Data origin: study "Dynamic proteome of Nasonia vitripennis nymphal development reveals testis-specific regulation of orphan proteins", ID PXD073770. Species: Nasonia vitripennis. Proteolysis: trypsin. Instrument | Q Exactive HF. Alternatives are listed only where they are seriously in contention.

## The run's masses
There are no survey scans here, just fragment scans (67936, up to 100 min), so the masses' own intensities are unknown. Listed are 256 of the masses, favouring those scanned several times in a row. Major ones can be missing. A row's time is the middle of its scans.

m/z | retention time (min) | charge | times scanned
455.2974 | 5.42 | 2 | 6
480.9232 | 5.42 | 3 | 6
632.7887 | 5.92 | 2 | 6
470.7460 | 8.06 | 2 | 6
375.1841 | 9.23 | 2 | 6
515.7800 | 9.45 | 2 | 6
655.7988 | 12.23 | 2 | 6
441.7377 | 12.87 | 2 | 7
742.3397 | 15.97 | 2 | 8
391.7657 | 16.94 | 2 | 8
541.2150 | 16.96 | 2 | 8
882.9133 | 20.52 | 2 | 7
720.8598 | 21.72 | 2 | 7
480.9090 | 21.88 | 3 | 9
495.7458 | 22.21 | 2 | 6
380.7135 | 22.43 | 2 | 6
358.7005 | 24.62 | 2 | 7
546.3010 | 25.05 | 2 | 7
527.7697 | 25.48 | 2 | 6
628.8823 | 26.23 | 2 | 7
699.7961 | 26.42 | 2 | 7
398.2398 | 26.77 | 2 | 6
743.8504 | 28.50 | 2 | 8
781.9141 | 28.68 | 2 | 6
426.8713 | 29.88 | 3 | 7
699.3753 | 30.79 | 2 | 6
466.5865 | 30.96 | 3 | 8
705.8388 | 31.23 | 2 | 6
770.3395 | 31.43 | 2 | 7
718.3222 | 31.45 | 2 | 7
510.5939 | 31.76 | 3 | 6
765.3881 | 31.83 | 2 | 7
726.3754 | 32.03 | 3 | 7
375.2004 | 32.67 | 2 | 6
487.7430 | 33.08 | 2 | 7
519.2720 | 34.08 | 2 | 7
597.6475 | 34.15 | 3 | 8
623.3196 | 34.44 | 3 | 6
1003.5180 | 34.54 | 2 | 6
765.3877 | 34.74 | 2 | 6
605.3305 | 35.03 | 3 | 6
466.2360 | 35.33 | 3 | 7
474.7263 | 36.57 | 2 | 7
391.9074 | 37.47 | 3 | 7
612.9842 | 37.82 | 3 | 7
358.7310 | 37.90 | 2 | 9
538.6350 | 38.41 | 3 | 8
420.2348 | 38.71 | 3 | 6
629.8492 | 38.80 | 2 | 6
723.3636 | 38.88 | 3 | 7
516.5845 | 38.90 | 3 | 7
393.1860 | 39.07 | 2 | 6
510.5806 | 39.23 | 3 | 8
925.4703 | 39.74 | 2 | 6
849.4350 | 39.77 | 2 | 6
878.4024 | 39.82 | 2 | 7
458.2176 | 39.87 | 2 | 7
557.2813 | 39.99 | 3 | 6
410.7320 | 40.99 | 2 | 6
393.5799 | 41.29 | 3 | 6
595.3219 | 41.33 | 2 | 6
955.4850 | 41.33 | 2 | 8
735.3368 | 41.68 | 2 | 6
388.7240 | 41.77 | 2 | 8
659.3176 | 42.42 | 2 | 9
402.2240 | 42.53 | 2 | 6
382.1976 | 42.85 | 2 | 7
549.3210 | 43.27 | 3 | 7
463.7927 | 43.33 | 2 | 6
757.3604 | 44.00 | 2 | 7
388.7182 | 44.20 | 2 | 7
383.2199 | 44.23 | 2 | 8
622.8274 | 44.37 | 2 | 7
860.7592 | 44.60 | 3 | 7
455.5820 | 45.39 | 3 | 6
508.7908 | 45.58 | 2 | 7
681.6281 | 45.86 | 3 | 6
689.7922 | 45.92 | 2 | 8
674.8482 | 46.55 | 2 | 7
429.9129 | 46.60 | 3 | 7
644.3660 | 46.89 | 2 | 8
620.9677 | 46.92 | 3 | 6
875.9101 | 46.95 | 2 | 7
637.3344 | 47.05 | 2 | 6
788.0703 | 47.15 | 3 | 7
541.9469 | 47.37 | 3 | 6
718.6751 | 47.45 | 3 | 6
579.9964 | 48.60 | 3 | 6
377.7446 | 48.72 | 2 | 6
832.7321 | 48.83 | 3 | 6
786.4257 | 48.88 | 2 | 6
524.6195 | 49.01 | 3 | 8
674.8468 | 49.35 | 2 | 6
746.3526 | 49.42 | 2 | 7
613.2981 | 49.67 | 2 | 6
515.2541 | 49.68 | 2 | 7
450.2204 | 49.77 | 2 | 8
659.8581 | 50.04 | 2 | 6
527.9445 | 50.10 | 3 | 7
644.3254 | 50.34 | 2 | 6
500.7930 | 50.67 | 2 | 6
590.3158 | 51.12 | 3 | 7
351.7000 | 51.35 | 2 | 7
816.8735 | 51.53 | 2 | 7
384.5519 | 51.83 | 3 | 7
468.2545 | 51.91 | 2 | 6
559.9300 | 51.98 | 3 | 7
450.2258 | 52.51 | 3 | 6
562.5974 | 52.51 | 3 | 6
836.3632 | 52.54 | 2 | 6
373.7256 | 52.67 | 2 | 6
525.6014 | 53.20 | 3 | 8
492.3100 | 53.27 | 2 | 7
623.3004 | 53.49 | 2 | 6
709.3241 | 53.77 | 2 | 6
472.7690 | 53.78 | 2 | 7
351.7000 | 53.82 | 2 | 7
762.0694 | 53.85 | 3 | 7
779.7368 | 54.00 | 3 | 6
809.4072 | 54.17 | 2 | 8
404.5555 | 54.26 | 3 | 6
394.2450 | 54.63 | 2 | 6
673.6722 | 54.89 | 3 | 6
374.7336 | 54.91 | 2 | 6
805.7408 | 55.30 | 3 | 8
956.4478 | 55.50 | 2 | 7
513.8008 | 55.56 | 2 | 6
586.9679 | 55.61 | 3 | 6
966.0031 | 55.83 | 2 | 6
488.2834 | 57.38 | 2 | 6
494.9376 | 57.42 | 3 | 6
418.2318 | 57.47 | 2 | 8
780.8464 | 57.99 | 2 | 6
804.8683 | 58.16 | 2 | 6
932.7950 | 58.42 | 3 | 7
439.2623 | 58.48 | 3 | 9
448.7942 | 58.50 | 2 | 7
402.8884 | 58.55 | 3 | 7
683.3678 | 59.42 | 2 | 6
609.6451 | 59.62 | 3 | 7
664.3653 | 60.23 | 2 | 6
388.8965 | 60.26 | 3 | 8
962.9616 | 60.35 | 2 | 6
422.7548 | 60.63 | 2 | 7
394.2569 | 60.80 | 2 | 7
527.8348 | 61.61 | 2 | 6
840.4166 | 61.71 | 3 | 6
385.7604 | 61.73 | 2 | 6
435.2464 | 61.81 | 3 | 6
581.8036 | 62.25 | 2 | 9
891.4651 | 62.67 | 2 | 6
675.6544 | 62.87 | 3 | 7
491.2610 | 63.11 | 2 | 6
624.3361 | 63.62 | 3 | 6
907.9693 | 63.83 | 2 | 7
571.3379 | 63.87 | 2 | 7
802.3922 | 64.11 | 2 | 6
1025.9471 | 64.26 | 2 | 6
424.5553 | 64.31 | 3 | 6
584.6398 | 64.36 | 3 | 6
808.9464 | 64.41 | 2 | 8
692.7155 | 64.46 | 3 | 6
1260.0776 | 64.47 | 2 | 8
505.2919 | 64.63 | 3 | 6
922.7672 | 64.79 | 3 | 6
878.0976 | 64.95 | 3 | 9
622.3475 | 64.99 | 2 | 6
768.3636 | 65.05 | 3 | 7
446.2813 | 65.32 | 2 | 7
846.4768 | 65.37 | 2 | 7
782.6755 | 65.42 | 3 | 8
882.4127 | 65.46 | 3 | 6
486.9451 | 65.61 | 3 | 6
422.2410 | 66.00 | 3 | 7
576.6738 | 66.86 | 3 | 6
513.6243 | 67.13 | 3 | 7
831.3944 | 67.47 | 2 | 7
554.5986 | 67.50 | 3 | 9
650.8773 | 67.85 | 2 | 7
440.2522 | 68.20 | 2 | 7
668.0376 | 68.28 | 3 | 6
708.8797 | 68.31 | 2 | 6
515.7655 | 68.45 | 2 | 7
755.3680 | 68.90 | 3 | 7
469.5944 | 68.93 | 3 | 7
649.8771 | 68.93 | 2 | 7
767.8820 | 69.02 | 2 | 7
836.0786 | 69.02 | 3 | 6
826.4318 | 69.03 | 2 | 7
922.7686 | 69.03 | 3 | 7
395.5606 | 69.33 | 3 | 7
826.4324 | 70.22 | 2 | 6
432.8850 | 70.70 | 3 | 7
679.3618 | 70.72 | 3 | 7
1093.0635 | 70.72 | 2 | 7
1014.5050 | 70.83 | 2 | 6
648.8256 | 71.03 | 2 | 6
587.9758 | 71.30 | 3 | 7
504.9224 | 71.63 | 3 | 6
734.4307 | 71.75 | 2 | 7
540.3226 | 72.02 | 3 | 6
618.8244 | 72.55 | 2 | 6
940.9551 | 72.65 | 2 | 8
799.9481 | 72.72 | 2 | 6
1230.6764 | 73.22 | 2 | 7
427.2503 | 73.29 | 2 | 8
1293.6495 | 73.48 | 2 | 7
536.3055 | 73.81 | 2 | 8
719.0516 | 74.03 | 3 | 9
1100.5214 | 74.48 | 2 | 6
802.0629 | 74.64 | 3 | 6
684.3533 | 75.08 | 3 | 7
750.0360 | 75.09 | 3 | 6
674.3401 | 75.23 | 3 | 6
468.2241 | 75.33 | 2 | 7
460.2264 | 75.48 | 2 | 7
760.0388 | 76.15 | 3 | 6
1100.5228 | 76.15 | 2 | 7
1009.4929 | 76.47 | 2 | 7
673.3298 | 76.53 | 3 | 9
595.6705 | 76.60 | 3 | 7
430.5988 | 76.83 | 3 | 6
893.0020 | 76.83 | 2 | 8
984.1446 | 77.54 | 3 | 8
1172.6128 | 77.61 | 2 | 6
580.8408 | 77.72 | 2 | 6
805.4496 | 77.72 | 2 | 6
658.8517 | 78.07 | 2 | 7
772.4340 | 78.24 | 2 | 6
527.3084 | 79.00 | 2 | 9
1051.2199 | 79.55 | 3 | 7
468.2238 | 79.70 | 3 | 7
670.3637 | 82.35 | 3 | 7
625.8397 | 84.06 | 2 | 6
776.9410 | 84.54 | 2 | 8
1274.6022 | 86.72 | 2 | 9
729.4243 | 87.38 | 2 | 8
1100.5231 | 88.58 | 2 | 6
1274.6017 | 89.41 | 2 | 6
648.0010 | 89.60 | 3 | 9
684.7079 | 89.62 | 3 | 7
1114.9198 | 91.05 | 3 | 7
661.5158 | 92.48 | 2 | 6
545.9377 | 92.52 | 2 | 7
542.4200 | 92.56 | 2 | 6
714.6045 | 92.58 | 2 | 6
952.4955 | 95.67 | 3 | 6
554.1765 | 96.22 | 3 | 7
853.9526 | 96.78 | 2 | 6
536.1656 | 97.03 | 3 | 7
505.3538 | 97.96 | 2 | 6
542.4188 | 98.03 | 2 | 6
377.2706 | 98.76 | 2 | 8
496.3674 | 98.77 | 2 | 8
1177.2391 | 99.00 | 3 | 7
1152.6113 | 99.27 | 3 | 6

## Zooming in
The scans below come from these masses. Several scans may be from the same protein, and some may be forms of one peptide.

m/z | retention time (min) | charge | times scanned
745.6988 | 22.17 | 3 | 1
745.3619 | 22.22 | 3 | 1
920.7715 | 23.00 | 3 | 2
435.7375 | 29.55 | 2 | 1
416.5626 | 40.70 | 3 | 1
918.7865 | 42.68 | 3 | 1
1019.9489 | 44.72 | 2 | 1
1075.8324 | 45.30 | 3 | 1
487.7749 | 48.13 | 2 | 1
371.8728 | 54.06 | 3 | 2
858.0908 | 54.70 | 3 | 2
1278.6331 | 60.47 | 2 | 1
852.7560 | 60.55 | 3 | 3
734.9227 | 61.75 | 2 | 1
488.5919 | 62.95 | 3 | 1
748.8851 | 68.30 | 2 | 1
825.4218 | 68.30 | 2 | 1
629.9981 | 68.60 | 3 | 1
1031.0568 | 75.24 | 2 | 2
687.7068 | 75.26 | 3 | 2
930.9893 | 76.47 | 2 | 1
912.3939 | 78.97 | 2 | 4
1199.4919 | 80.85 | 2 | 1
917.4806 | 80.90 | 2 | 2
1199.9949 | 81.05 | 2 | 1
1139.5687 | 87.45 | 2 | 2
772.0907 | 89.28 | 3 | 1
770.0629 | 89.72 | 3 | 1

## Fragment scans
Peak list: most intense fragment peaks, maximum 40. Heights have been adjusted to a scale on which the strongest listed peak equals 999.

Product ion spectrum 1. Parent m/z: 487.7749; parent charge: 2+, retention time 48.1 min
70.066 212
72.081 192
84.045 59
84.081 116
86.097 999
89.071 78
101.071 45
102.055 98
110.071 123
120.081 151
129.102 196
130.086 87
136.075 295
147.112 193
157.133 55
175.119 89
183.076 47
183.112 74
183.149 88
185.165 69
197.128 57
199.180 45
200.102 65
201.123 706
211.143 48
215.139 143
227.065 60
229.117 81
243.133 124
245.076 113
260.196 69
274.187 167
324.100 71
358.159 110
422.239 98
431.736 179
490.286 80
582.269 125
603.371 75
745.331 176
Match: EEILTEIK (98%)
Fragment assignments:
mz,ion
147.11,y1
260.20,y2
490.29,y4
603.37,y5
129.10,y1-18
130.09,y1-17
102.06,a1
84.05,imm(E-18)
84.08,imm(K-17)
86.10,imm(L/I)

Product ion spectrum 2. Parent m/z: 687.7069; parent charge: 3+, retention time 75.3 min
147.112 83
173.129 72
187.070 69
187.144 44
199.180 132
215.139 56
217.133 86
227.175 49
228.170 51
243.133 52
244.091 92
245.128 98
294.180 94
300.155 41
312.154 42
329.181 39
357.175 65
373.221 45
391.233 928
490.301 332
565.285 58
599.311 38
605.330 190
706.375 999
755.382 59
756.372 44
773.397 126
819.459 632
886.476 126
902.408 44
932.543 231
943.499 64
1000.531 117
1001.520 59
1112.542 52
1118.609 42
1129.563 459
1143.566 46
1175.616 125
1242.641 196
Match: VKLNC(+57.02)GTLGGELITDVPFK (99%)
Fragment assignments:
mz,ion
147.11,y1
294.18,y2
391.23,y3
490.30,y4
605.33,y5
706.38,y6
819.46,y7
932.54,y8
1118.61,y10
1175.62,y11
228.17,b2
773.40,b7
886.48,b8
943.50,b9
1000.53,b10
1129.56,b11
565.29,b11^2
1242.64,b12
373.22,y3-18
755.38,b7-18
756.37,b7-17
1112.54,b11-17
187.07,int(GE)
187.14,int(TL-28)
199.18,int(LI-28)
215.14,int(TL)
217.13,int(PF-28)
227.18,int(LI)
243.13,int(EL)
244.09,int(GGE)
245.13,int(PF)
300.16,int(GEL)
312.15,int(DVP)
329.18,int(GTLG)
357.18,int(LGGE)

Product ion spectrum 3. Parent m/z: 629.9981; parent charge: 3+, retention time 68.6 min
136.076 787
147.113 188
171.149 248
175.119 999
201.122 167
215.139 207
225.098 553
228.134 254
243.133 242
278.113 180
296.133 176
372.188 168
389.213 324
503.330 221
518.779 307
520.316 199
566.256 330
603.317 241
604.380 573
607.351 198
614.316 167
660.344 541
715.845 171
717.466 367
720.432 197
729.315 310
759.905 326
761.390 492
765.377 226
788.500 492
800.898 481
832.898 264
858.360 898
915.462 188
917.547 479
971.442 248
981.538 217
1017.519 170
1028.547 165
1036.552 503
Match: HGLEEYEIEALTSLKR (99%)
Fragment assignments:
mz,ion
175.12,y1
503.33,y4
604.38,y5
717.47,y6
788.50,y7
917.55,y8
566.26,b5
729.32,b6
858.36,b7
971.44,b8
201.12,int(SL)
215.14,int(LT)
243.13,int(LE)
136.08,imm(Y)

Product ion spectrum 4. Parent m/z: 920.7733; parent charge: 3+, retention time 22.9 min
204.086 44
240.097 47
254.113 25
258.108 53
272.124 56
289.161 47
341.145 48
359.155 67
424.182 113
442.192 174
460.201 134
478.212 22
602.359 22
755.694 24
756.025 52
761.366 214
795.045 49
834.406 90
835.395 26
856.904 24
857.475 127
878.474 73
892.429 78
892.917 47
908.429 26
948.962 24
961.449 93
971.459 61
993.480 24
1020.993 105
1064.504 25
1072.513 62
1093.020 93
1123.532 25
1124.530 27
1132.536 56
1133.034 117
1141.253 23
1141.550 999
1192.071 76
Match: TSSTTPGSGSLAQQQQQTHGTSSGGVGGR via the M+1 peak (90%)
Fragment assignments:
mz,ion
289.16,y3
834.41,y10
971.46,y11
1072.51,y12
856.90,y17^2
892.43,y18^2
948.96,y19^2
1020.99,y21^2
1064.50,y22^2
1093.02,y23^2
1141.55,y24^2
1192.07,y25^2
478.21,b5
1132.54,y24-18^2
1133.03,y24-17^2
258.11,b3-18
359.16,b4-18
460.20,b5-18

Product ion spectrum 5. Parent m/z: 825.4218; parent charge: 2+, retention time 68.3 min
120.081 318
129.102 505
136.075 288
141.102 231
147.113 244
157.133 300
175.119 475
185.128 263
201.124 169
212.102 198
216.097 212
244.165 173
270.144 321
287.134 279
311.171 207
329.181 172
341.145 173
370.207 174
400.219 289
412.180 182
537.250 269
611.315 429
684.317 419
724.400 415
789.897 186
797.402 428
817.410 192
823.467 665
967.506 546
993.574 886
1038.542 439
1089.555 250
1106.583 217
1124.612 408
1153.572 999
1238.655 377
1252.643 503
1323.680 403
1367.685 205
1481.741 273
Match: APNENMGIVISYSVR (99%)
Fragment assignments:
mz,ion
175.12,y1
611.32,y5
724.40,y6
823.47,y7
993.57,y9
1124.61,y10
1238.66,y11
1481.74,y13
789.90,y14^2
412.18,b4
141.10,a2
341.15,int(PNE)
136.08,imm(Y)

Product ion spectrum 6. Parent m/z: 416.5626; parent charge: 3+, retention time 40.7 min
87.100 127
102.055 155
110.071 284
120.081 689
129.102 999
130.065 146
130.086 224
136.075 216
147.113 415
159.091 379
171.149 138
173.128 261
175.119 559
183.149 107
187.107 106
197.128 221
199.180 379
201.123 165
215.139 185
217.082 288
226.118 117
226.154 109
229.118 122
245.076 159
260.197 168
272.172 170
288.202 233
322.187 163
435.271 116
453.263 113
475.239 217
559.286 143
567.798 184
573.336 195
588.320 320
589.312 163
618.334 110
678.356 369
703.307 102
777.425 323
Match: INDKVNEIFR (99%)
Fragment assignments:
mz,ion
175.12,y1
322.19,y2
435.27,y3
678.36,y5
777.43,y6
453.26,y7^2
567.80,y9^2
559.29,y9-17^2
102.06,imm(E)
120.08,imm(F)

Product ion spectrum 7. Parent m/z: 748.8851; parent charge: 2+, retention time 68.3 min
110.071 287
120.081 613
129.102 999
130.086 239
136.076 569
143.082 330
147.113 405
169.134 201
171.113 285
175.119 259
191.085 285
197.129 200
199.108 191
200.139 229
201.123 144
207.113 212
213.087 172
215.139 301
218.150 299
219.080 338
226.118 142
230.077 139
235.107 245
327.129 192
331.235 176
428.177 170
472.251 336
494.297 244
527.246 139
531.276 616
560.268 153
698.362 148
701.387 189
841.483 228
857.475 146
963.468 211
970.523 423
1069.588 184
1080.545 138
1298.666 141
Match: TPDNVEYAIYLAK (99%)
Fragment assignments:
mz,ion
147.11,y1
218.15,y2
331.24,y3
494.30,y4
841.48,y7
970.52,y8
1069.59,y9
1298.67,y11
698.36,y12^2
199.11,b2
428.18,b4
527.25,b5
129.10,y1-18
130.09,y1-17
200.14,y2-18
201.12,y2-17
171.11,a2
327.13,int(PDN)
136.08,imm(Y)

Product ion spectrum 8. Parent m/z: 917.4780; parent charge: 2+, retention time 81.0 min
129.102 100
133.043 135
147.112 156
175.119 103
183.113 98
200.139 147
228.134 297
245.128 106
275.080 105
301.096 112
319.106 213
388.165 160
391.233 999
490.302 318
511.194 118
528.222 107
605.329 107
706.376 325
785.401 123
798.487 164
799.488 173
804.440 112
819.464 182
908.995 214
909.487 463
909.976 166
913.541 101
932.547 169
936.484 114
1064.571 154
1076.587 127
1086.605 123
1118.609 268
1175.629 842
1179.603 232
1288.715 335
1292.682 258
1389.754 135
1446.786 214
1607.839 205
Compared with scan 2, this peptide measures about 227.16 Da lighter. The peaks in common include that scan's y3, y4, y5, y6, y7, y8, y10 and y11.
Match: LNC(+57.02)GTLGGELITDVPFK (99%)
Fragment assignments:
mz,ion
147.11,y1
391.23,y3
490.30,y4
605.33,y5
706.38,y6
819.46,y7
932.55,y8
1118.61,y10
1175.63,y11
1288.72,y12
1389.75,y13
1446.79,y14
228.13,b2
388.17,b3
129.10,y1-18
528.22,b5-18
200.14,a2
245.13,int(PF)
275.08,int(NC(+57.02))
301.10,int(C(+57.02)GT-18)
319.11,int(C(+57.02)GT)
133.04,imm(C(cam))

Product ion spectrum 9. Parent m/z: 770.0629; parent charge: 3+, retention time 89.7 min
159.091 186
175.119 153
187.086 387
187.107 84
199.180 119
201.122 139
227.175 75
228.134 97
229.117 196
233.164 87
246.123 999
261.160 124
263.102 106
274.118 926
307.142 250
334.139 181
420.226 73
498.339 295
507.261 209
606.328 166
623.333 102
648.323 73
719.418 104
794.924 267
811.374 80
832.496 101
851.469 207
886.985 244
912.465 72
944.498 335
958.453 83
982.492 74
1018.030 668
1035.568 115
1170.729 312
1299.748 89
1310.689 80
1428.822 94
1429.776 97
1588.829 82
Match: SWFDALC(+57.02)EEPLKLIVSLC(+57.02)K (99%)
Fragment assignments:
mz,ion
307.14,y2
420.23,y3
507.26,y4
606.33,y5
719.42,y6
832.50,y7
1170.73,y10
1428.82,y12
1588.83,y13
794.92,y13^2
851.47,y14^2
886.99,y15^2
944.50,y16^2
1018.03,y17^2
274.12,b2
246.12,a2
187.11,int(VS)
199.18,int(LI-28)
201.12,int(SL)
227.18,int(LI)
263.10,int(FD)
334.14,int(FDA)
159.09,imm(W)

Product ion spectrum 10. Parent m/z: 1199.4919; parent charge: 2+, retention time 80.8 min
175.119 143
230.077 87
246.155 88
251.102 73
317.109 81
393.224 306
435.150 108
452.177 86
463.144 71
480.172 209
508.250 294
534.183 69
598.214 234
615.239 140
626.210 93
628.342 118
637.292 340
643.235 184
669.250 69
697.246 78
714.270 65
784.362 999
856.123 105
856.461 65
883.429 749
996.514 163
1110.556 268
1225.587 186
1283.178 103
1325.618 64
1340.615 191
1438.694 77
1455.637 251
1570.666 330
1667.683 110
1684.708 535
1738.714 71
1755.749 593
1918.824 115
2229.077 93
Match: YSDNYANDDDDNIVFEDFAR (99%)
Fragment assignments:
mz,ion
175.12,y1
246.16,y2
393.22,y3
508.25,y4
637.29,y5
784.36,y6
883.43,y7
996.51,y8
1110.56,y9
1225.59,y10
1340.62,y11
1455.64,y12
1570.67,y13
1684.71,y14
1755.75,y15
251.10,b2
480.17,b4
643.24,b5
714.27,b6
1667.68,y14-17
1738.71,y15-17
463.14,b4-17
626.21,b5-17
697.25,b6-17
452.18,a4
615.24,a5
230.08,int(DN)
317.11,int(SDN)

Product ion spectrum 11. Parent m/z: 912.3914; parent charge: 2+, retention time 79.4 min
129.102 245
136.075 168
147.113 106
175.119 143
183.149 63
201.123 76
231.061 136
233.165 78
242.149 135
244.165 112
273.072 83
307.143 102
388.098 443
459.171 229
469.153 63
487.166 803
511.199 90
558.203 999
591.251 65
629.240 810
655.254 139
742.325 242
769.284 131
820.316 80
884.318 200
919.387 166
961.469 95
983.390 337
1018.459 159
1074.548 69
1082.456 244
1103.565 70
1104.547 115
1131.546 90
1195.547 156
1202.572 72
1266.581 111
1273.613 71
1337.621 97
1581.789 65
Match: unassigned

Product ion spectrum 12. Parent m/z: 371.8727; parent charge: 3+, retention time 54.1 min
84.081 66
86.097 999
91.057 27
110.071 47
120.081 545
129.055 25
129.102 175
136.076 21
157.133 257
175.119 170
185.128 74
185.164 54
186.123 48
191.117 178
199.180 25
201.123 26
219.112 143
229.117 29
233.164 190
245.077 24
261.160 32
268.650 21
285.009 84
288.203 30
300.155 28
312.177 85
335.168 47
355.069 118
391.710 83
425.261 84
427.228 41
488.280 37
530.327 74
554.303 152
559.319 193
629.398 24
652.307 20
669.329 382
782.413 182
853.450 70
Match: IFALDEIHR (99%)
Fragment assignments:
mz,ion
175.12,y1
312.18,y2
425.26,y3
554.30,y4
669.33,y5
335.17,y5^2
782.41,y6
391.71,y6^2
853.45,y7
427.23,y7^2
261.16,b2
268.65,y4-18^2
652.31,y5-17
233.16,a2
157.13,int(AL-28)
185.13,int(AL)
191.12,int(FA-28)
201.12,int(LD-28)
219.11,int(FA)
229.12,int(LD)
245.08,int(DE)
300.16,int(ALD)
86.10,imm(L/I)
110.07,imm(H)
120.08,imm(F)

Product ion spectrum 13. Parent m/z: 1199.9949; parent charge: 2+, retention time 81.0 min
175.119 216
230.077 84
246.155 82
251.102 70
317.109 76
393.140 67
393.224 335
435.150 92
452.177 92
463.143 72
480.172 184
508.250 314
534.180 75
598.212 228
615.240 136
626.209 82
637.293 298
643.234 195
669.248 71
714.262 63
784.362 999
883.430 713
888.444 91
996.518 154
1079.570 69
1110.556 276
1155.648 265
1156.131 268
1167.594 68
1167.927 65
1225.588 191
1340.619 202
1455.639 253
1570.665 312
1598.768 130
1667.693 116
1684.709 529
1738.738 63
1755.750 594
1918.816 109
Match: YSDNYANDDDDNIVFEDFAR via the M+1 peak (99%)
Fragment assignments:
mz,ion
175.12,y1
246.16,y2
393.22,y3
508.25,y4
637.29,y5
784.36,y6
883.43,y7
996.52,y8
1110.56,y9
1225.59,y10
1340.62,y11
1455.64,y12
1570.67,y13
1684.71,y14
1755.75,y15
1918.82,y16
251.10,b2
480.17,b4
643.23,b5
1667.69,y14-17
463.14,b4-17
626.21,b5-17
452.18,a4
615.24,a5
230.08,int(DN)
317.11,int(SDN)
393.14,int(DNY)

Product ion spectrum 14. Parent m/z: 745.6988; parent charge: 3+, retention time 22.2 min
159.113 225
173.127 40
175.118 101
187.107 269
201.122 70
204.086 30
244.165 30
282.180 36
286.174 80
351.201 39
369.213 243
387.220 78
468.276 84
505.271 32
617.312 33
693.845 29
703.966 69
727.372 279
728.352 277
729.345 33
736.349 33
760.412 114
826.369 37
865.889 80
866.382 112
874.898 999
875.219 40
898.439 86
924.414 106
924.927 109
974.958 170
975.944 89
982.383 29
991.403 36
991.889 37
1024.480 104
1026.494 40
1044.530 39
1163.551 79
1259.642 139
Match: SVVTVPEETEHQHQQQTTR via the M+1 peak (99%)
Fragment assignments:
mz,ion
175.12,y1
505.27,y4
898.44,y7
1026.49,y8
1163.55,y9
826.37,y13^2
874.90,y14^2
924.41,y15^2
974.96,y16^2
1024.48,y17^2
187.11,b2
286.17,b3
387.22,b4
865.89,y14-18^2
866.38,y14-17^2
369.21,b4-18
468.28,b5-18
728.35,b13-18^2
159.11,a2
173.13,int(VT-28)
201.12,int(VT)

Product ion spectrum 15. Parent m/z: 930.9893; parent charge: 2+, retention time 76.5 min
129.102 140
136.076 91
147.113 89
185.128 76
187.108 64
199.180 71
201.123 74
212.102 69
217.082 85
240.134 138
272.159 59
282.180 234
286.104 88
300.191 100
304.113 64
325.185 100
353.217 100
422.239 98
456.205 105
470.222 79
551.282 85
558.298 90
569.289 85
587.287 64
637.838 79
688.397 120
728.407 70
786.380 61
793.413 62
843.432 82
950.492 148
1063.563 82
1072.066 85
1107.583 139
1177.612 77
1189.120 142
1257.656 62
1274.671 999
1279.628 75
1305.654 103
Match: ALSESVPNIFDAQTIQK (99%)
Fragment assignments:
mz,ion
147.11,y1
688.40,y6
950.49,y8
1177.61,y10
1274.67,y11
637.84,y11^2
185.13,b2
272.16,b3
129.10,y1-18
470.22,b5-18
569.29,b6-18
187.11,int(SV)
201.12,int(LS)
212.10,int(PN)
217.08,int(SE)
286.10,int(SES-18)
304.11,int(SES)
325.19,int(PNI)

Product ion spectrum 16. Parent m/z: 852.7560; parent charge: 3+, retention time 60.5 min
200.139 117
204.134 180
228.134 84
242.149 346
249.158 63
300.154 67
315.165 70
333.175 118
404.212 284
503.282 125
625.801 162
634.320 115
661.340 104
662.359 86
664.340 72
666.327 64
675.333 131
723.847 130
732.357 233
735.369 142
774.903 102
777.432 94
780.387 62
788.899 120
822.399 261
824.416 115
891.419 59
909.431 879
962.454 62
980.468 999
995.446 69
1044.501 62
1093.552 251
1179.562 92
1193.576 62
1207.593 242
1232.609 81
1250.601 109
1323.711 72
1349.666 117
Match: GIALDGHLKDDDVNLASSTMVAEGK (99%)
Fragment assignments:
mz,ion
204.13,y2
333.18,y3
404.21,y4
503.28,y5
634.32,y6
735.37,y7
822.40,y8
909.43,y9
980.47,y10
1093.55,y11
1207.59,y12
1193.58,y23^2
242.15,b3
664.34,b7
1250.60,b12
625.80,b12^2
1349.67,b13
675.33,b13^2
732.36,b14^2
788.90,b15^2
824.42,b16^2
315.17,y3-18
891.42,y9-18
962.45,y10-18
666.33,b13-18^2
723.85,b14-17^2
780.39,b15-17^2
200.14,int(NL-28)
228.13,int(NL)
300.15,int(ALD)

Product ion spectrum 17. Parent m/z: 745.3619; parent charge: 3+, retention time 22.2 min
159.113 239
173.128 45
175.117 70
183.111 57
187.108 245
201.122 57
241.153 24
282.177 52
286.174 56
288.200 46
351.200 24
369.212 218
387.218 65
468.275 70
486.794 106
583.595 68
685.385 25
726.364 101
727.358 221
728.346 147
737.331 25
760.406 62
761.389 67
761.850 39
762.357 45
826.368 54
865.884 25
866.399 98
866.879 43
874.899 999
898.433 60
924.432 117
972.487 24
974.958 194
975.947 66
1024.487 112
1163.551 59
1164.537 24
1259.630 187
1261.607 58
Match: SVVTVPEETEHQHQQQTTR (99%)
Fragment assignments:
mz,ion
175.12,y1
761.39,y6
898.43,y7
1163.55,y9
761.85,y12^2
826.37,y13^2
874.90,y14^2
924.43,y15^2
974.96,y16^2
1024.49,y17^2
187.11,b2
286.17,b3
387.22,b4
865.88,y14-18^2
866.40,y14-17^2
369.21,b4-18
468.28,b5-18
728.35,b13-18^2
159.11,a2
173.13,int(VT-28)
183.11,int(VT-18)
201.12,int(VT)
762.36,y12^2+i

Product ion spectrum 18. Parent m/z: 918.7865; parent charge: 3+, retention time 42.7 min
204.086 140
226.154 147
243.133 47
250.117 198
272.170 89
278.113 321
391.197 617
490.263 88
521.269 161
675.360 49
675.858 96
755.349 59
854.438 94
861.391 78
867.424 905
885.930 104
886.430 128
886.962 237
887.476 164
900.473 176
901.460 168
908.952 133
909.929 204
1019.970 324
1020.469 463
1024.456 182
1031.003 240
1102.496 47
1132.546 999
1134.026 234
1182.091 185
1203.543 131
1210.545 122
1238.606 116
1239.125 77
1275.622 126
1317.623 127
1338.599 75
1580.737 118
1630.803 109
Match: none found

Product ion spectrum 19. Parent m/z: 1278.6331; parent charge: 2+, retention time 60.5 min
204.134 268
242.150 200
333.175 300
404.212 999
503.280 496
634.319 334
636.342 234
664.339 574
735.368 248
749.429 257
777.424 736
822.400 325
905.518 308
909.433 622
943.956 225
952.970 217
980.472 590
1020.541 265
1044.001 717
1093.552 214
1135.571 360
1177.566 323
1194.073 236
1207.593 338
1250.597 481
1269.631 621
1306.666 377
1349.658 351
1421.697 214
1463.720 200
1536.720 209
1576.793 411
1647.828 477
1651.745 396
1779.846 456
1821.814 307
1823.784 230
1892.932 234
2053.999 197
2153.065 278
The same neutral mass as scan 16, in a different charge state and at about the same time. The peaks in common include scan 16's y5, y6, y7, y8, y9, y10, y11 and y12.
Match: GIALDGHLKDDDVNLASSTMVAEGK (99%)
Fragment assignments:
mz,ion
204.13,y2
333.18,y3
404.21,y4
503.28,y5
634.32,y6
735.37,y7
822.40,y8
909.43,y9
980.47,y10
1093.55,y11
1207.59,y12
1306.67,y13
1421.70,y14
1536.72,y15
1651.75,y16
1779.85,y17
1892.93,y18
1044.00,y20^2
242.15,b3
664.34,b7
777.42,b8
905.52,b9
1020.54,b10
1135.57,b11
1250.60,b12
1349.66,b13
1463.72,b14
1576.79,b15
1647.83,b16
2054.00,b20
2153.07,b21
952.97,b19-18^2
636.34,a7
749.43,a8
1269.63,precursor-18^2

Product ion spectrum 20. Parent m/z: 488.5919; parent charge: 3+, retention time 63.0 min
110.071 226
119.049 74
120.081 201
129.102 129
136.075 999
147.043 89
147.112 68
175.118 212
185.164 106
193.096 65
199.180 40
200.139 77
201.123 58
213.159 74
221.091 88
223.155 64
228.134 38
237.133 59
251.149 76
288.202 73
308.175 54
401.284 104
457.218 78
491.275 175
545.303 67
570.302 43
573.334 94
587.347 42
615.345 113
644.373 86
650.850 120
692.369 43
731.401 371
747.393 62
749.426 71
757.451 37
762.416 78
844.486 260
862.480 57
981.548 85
Match: YGYVHLSAGDLLR (99%)
Fragment assignments:
mz,ion
175.12,y1
288.20,y2
401.28,y3
573.33,y5
644.37,y6
731.40,y7
844.49,y8
981.55,y9
491.28,y9^2
650.85,y12^2
221.09,b2
193.10,a2
201.12,int(LS)
223.16,int(HL-28)
237.13,int(VH)
251.15,int(HL)
457.22,int(GYVH)
110.07,imm(H)
136.08,imm(Y)

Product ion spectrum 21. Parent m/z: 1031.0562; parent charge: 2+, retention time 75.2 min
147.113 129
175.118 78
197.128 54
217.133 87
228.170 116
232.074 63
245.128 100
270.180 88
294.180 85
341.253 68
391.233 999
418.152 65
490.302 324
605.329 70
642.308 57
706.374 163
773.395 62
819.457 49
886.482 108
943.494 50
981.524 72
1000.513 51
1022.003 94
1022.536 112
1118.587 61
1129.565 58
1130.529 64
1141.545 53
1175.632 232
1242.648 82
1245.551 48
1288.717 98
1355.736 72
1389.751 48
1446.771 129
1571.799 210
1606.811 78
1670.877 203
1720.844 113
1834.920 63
Same neutral mass as scan 2, in a different charge state and at about the same time. Shared peaks include that scan's y2, y3, y4, y5, y6, y7, y10 and y11.
Match: VKLNC(+57.02)GTLGGELITDVPFK (99%)
Fragment assignments:
mz,ion
147.11,y1
294.18,y2
391.23,y3
490.30,y4
605.33,y5
706.37,y6
819.46,y7
1118.59,y10
1175.63,y11
1288.72,y12
1389.75,y13
1446.77,y14
1606.81,y15
1720.84,y16
981.52,y18^2
228.17,b2
341.25,b3
773.40,b7
886.48,b8
943.49,b9
1000.51,b10
1129.57,b11
1242.65,b12
1355.74,b13
1571.80,b15
1670.88,b16
1022.54,precursor-17^2
197.13,int(VP)
217.13,int(PF-28)
245.13,int(PF)

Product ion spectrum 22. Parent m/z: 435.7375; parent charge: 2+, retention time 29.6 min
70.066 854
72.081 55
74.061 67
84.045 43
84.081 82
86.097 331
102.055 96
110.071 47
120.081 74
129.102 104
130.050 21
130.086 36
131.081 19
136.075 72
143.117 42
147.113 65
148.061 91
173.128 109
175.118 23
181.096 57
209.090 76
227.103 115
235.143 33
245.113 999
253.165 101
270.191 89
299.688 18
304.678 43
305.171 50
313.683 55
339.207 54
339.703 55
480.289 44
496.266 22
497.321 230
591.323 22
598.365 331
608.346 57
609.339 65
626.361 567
Match: LRLNEPE (99%)
Fragment assignments:
mz,ion
148.06,y1
245.11,y2
270.19,b2
497.32,b4
626.36,b5
313.68,b5^2
130.05,y1-18
227.10,y2-18
253.17,b2-17
480.29,b4-17
608.35,b5-18
609.34,b5-17
304.68,b5-18^2
305.17,b5-17^2
598.37,a5
70.07,imm(P)
84.05,imm(E-18)
86.10,imm(L/I)
102.06,imm(E)

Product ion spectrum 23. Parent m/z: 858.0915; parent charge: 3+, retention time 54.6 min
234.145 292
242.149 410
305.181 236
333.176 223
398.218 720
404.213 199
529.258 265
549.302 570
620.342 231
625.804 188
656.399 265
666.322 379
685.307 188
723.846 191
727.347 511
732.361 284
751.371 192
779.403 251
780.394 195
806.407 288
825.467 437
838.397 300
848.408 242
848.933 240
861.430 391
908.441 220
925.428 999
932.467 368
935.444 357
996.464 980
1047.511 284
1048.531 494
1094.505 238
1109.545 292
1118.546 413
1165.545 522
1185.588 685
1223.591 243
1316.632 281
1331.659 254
Against scan 19, this peptide measures about 16.00 Da heavier. The peaks in common include that scan's b3, y3 and y4. Moved by the same mass: scan 19's y7 to 751.37, y8 to 838.40, y9 to 925.43, y10 to 996.46, y11 to 1109.55.
Match: GIALDGHLKDDDVNLASSTM(+15.99)VAEGK (90%)
Fragment assignments:
mz,ion
333.18,y3
404.21,y4
751.37,y7
838.40,y8
925.43,y9
996.46,y10
1109.55,y11
1223.59,y12
242.15,b3
625.80,b12^2
732.36,b14^2
861.43,y9-64
932.47,y10-64
1118.55,b11-17
1331.66,b13-18
723.85,b14-17^2
780.39,b15-17^2

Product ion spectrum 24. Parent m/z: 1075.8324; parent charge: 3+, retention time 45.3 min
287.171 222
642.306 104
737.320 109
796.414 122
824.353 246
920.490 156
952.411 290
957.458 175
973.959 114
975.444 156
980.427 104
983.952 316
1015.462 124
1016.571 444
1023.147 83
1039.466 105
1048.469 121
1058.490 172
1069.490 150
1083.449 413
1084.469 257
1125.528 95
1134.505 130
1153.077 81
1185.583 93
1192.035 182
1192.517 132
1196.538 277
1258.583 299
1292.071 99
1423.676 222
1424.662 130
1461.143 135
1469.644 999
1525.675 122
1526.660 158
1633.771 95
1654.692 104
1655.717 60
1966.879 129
Match: TGKPEESIDTAEPSKESNQLMQSTMSNER via the M+1 peak (99%)
Fragment assignments:
mz,ion
737.32,y6
824.35,y7
952.41,y8
1083.45,y9
1196.54,y10
1525.68,y13
1654.69,y14
1966.88,y17
983.95,y17^2
1048.47,y18^2
1134.51,y20^2
1192.04,y21^2
1292.07,y23^2
1469.64,y26^2
287.17,b3
642.31,b6
957.46,b9
1058.49,b10
1258.58,b12
1461.14,b27^2
975.44,y17-17^2
1039.47,y18-18^2
1125.53,y20-18^2
1424.66,b14-18
1069.49,precursor-18^3

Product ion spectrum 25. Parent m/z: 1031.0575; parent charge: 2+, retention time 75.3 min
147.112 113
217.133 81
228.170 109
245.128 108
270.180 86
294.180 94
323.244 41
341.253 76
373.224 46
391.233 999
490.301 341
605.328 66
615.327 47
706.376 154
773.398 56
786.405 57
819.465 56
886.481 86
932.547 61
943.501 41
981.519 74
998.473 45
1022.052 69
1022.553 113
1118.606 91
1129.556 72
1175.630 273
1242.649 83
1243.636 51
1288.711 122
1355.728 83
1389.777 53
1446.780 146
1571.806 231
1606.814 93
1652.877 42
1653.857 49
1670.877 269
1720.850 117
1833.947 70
Same neutral mass as scan 2, at another charge and at about the same time. The peaks in common include scan 2's y3, y4, y5, y6, y7, y8, y10 and y11.
Match: VKLNC(+57.02)GTLGGELITDVPFK (99%)
Fragment assignments:
mz,ion
147.11,y1
294.18,y2
391.23,y3
490.30,y4
605.33,y5
706.38,y6
819.47,y7
932.55,y8
1118.61,y10
1175.63,y11
1288.71,y12
1446.78,y14
1606.81,y15
1720.85,y16
1833.95,y17
981.52,y18^2
228.17,b2
341.25,b3
615.33,b5
773.40,b7
886.48,b8
943.50,b9
1129.56,b11
1242.65,b12
1355.73,b13
1571.81,b15
786.41,b15^2
1670.88,b16
373.22,y3-18
323.24,b3-18
1652.88,b16-18
1653.86,b16-17
1022.05,precursor-18^2
217.13,int(PF-28)
245.13,int(PF)
1022.55,precursor-18^2+i

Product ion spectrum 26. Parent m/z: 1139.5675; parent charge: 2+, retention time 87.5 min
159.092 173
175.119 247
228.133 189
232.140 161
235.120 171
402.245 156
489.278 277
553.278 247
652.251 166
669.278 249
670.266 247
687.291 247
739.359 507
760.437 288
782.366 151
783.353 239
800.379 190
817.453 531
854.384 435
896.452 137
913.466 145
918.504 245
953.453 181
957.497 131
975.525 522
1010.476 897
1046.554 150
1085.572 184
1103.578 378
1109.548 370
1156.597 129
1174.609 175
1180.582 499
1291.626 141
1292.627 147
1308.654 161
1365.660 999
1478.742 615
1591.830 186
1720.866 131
Match: DALNGSEILGQAVGVDWC(+57.02)FVK (99%)
Fragment assignments:
mz,ion
553.28,y4
739.36,y5
854.38,y6
953.45,y7
1010.48,y8
1109.55,y9
1180.58,y10
1365.66,y12
1478.74,y13
1591.83,y14
1720.87,y15
687.29,b7
800.38,b8
913.47,b9
669.28,b7-18
670.27,b7-17
782.37,b8-18
783.35,b8-17
228.13,int(LN)
159.09,imm(W)

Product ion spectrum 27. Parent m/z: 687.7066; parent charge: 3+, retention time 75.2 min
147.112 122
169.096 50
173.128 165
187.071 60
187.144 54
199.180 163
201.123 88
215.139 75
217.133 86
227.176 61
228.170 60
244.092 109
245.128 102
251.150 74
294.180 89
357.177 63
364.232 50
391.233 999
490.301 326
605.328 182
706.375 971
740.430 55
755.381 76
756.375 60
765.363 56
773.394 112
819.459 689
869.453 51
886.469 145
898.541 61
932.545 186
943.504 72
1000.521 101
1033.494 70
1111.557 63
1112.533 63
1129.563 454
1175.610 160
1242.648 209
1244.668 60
Same neutral mass as scan 21, at another charge and at about the same time. The peaks in common include that scan's b12, y1, y2, y3, y4, y5, y6 and y7.
Match: VKLNC(+57.02)GTLGGELITDVPFK (99%)
Fragment assignments:
mz,ion
147.11,y1
294.18,y2
391.23,y3
490.30,y4
605.33,y5
706.38,y6
819.46,y7
932.55,y8
228.17,b2
773.39,b7
943.50,b9
1000.52,b10
1129.56,b11
1242.65,b12
755.38,b7-18
756.38,b7-17
869.45,b8-17
1111.56,b11-18
1112.53,b11-17
187.07,int(GE)
187.14,int(TL-28)
199.18,int(LI-28)
215.14,int(TL)
217.13,int(PF-28)
227.18,int(LI)
244.09,int(GGE)
245.13,int(PF)
357.18,int(LGGE)

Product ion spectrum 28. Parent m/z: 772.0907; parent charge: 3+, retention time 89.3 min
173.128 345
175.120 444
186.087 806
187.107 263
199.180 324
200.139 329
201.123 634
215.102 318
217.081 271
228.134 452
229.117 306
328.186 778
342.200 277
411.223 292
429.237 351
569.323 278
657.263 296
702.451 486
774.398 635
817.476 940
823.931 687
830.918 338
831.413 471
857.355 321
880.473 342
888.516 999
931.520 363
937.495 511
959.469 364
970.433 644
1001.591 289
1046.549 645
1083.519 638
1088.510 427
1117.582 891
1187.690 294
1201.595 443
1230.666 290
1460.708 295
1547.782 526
Match: VDLLNLVTDTLADEELSVAKR (99%)
Fragment assignments:
mz,ion
175.12,y1
931.52,y8
1046.55,y9
1117.58,y10
1230.67,y11
1547.78,y14
774.40,y14^2
823.93,y15^2
880.47,y16^2
937.50,y17^2
215.10,b2
328.19,b3
187.11,a2
342.20,int(DLL)
Looks chimeric with: LSLDLLSLSTALEQFDSHGLR, 3+, precursor 772.42. Ions: b2 201.12, y7 831.41, y8 959.47, y9 1088.51, y10 1201.60, y13 1460.71

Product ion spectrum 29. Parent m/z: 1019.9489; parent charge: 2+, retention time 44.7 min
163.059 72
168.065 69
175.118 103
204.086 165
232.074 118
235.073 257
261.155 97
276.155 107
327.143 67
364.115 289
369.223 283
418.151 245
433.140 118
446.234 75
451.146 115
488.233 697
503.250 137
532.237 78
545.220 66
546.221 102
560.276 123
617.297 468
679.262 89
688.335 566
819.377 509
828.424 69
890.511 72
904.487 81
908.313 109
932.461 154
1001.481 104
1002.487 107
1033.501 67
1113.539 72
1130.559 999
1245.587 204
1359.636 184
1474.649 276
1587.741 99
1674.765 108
Match: unknown

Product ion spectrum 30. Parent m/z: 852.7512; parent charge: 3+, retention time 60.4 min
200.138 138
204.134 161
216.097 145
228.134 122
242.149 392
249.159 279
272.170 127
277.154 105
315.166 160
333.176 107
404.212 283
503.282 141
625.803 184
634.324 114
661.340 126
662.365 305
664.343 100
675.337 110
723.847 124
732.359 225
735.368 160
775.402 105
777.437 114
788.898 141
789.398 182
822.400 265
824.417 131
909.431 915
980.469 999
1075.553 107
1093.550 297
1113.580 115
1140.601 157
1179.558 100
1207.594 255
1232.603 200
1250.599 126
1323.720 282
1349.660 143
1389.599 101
Same precursor as scan 16 and at about the same time. Recurring here: that scan's y5, y6, y7, y8, y9, y10, y11 and y12.
Match: GIALDGHLKDDDVNLASSTMVAEGK (90%)
Fragment assignments:
mz,ion
204.13,y2
333.18,y3
404.21,y4
503.28,y5
634.32,y6
735.37,y7
822.40,y8
909.43,y9
980.47,y10
1093.55,y11
1207.59,y12
242.15,b3
664.34,b7
1250.60,b12
625.80,b12^2
1349.66,b13
675.34,b13^2
732.36,b14^2
788.90,b15^2
824.42,b16^2
315.17,y3-18
723.85,b14-17^2
200.14,int(NL-28)
228.13,int(NL)
789.40,b15^2+i

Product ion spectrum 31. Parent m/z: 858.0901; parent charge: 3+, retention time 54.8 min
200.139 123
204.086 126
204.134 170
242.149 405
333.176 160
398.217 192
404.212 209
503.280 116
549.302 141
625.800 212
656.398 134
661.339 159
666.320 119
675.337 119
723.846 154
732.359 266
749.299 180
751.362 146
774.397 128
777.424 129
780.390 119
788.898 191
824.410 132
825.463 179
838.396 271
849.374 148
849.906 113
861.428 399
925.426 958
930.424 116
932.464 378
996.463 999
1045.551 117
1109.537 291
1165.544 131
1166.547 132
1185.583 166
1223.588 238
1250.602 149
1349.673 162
Same precursor as scan 23 and at about the same time. Recurring here: that scan's y3, y4, y7, y8, y9, y10, y11 and y12.
Match: GIALDGHLKDDDVNLASSTM(+15.99)VAEGK (99%)
Fragment assignments:
mz,ion
204.13,y2
333.18,y3
404.21,y4
503.28,y5
751.36,y7
838.40,y8
925.43,y9
996.46,y10
1109.54,y11
1223.59,y12
242.15,b3
777.42,b8
1250.60,b12
625.80,b12^2
1349.67,b13
675.34,b13^2
732.36,b14^2
788.90,b15^2
824.41,b16^2
774.40,y8-64
861.43,y9-64
932.46,y10-64
1045.55,y11-64
723.85,b14-17^2
780.39,b15-17^2

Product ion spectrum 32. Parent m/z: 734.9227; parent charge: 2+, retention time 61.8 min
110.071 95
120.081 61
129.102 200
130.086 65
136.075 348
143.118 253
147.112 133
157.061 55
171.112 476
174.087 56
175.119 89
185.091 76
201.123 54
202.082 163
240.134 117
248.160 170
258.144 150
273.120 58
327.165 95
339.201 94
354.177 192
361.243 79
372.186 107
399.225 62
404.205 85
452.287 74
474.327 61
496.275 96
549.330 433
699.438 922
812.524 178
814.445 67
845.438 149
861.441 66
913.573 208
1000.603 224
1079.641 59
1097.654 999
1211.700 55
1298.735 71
Match: VASNPSTLPQLLTK (99%)
Fragment assignments:
mz,ion
147.11,y1
248.16,y2
361.24,y3
474.33,y4
699.44,y6
812.52,y7
913.57,y8
1000.60,y9
1097.65,y10
549.33,y10^2
1211.70,y11
1298.74,y12
171.11,b2
258.14,b3
372.19,b4
129.10,y1-18
130.09,y1-17
1079.64,y10-18
240.13,b3-18
354.18,b4-18
143.12,a2
174.09,int(SN-28)
185.09,int(PS)
202.08,int(SN)
273.12,int(ASN)
339.20,int(LPQ)
399.23,int(PSTL)
452.29,int(LPQL)
496.28,int(PSTLP)

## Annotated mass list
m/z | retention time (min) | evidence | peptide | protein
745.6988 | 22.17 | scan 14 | SVVTVPEETEHQHQQQTTR via the M+1 peak | Regulator of G-protein signaling 7 (A0A7M7QKD0)
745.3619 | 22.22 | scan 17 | SVVTVPEETEHQHQQQTTR | Regulator of G-protein signaling 7 (A0A7M7QKD0)
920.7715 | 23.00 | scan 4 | TSSTTPGSGSLAQQQQQTHGTSSGGVGGR via the M+1 peak | Regulator of G-protein signaling 7 (A0A7M7QKD0)
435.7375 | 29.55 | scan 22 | LRLNEPE | Phosrestin-1 (A0A7M7GE38)
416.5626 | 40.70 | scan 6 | INDKVNEIFR | Regulator of G-protein signaling 7 (A0A7M7QKD0)
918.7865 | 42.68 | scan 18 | unknown | -
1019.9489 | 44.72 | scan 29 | unknown | -
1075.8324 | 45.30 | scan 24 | TGKPEESIDTAEPSKESNQLMQSTMSNER via the M+1 peak | Serine/threonine-protein phosphatase 4 regulatory subunit 2 (A0A7M7GIS0)
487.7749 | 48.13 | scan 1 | EEILTEIK | 26S proteasome non-ATPase regulatory subunit 5 (A0A7M7G656)
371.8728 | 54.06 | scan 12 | IFALDEIHR | 26S proteasome non-ATPase regulatory subunit 5 (A0A7M7G656)
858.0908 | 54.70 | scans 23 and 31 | GIALDGHLKDDDVNLASSTM(+15.99)VAEGK | Phosrestin-1 (A0A7M7GE38)
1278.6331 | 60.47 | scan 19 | GIALDGHLKDDDVNLASSTMVAEGK | Phosrestin-1 (A0A7M7GE38)
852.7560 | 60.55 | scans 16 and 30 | GIALDGHLKDDDVNLASSTMVAEGK | Phosrestin-1 (A0A7M7GE38)
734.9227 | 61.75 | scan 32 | VASNPSTLPQLLTK | 26S proteasome non-ATPase regulatory subunit 5 (A0A7M7G656)
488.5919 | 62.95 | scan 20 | YGYVHLSAGDLLR | UMP-CMP kinase (A0A7M7IPG5)
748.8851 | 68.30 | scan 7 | TPDNVEYAIYLAK | Regulator of G-protein signaling 7 (A0A7M7QKD0)
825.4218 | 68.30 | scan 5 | APNENMGIVISYSVR | Phosrestin-1 (A0A7M7GE38)
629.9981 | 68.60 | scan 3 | HGLEEYEIEALTSLKR | Regulator of G-protein signaling 7 (A0A7M7QKD0)
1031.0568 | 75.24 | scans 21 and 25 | VKLNC(+57.02)GTLGGELITDVPFK | Phosrestin-1 (A0A7M7GE38)
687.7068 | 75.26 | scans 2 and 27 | VKLNC(+57.02)GTLGGELITDVPFK | Phosrestin-1 (A0A7M7GE38)
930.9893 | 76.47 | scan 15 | ALSESVPNIFDAQTIQK | 26S proteasome non-ATPase regulatory subunit 5 (A0A7M7G656)
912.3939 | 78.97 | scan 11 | unknown | -
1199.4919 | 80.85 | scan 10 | YSDNYANDDDDNIVFEDFAR | Phosrestin-1 (A0A7M7GE38)
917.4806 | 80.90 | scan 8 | LNC(+57.02)GTLGGELITDVPFK | Phosrestin-1 (A0A7M7GE38)
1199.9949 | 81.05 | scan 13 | YSDNYANDDDDNIVFEDFAR via the M+1 peak | Phosrestin-1 (A0A7M7GE38)
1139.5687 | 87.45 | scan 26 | DALNGSEILGQAVGVDWC(+57.02)FVK | RNA-binding protein 8A (A0A7M7LM79)
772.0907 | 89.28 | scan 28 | VDLLNLVTDTLADEELSVAKR | 26S proteasome non-ATPase regulatory subunit 5 (A0A7M7G656)
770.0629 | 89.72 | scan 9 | SWFDALC(+57.02)EEPLKLIVSLC(+57.02)K | 26S proteasome non-ATPase regulatory subunit 5 (A0A7M7G656)

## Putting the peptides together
- Scans 1, 9, 12, 15, 28 and 32: 6 peptides of 26S proteasome non-ATPase regulatory subunit 5 (100121384, A0A7M7G656). These scans cover residues 22-29, 104-147, 388-406 and 464-480 of its 504 residues.
- Scans 2, 5, 8, 10, 13, 16, 19, 21, 22, 23, 25, 27, 30 and 31: 6 peptides of Phosrestin-1 (A0A7M7GE38). These scans cover residues 294-352 and 388-414 of its 414 residues.
- Scans 3, 4, 6, 7, 14 and 17: 5 peptides of Regulator of G-protein signaling 7 (A0A7M7QKD0). These scans cover residues 149-161, 170-185, 391-400, 486-514 and 801-819 of its 998 residues.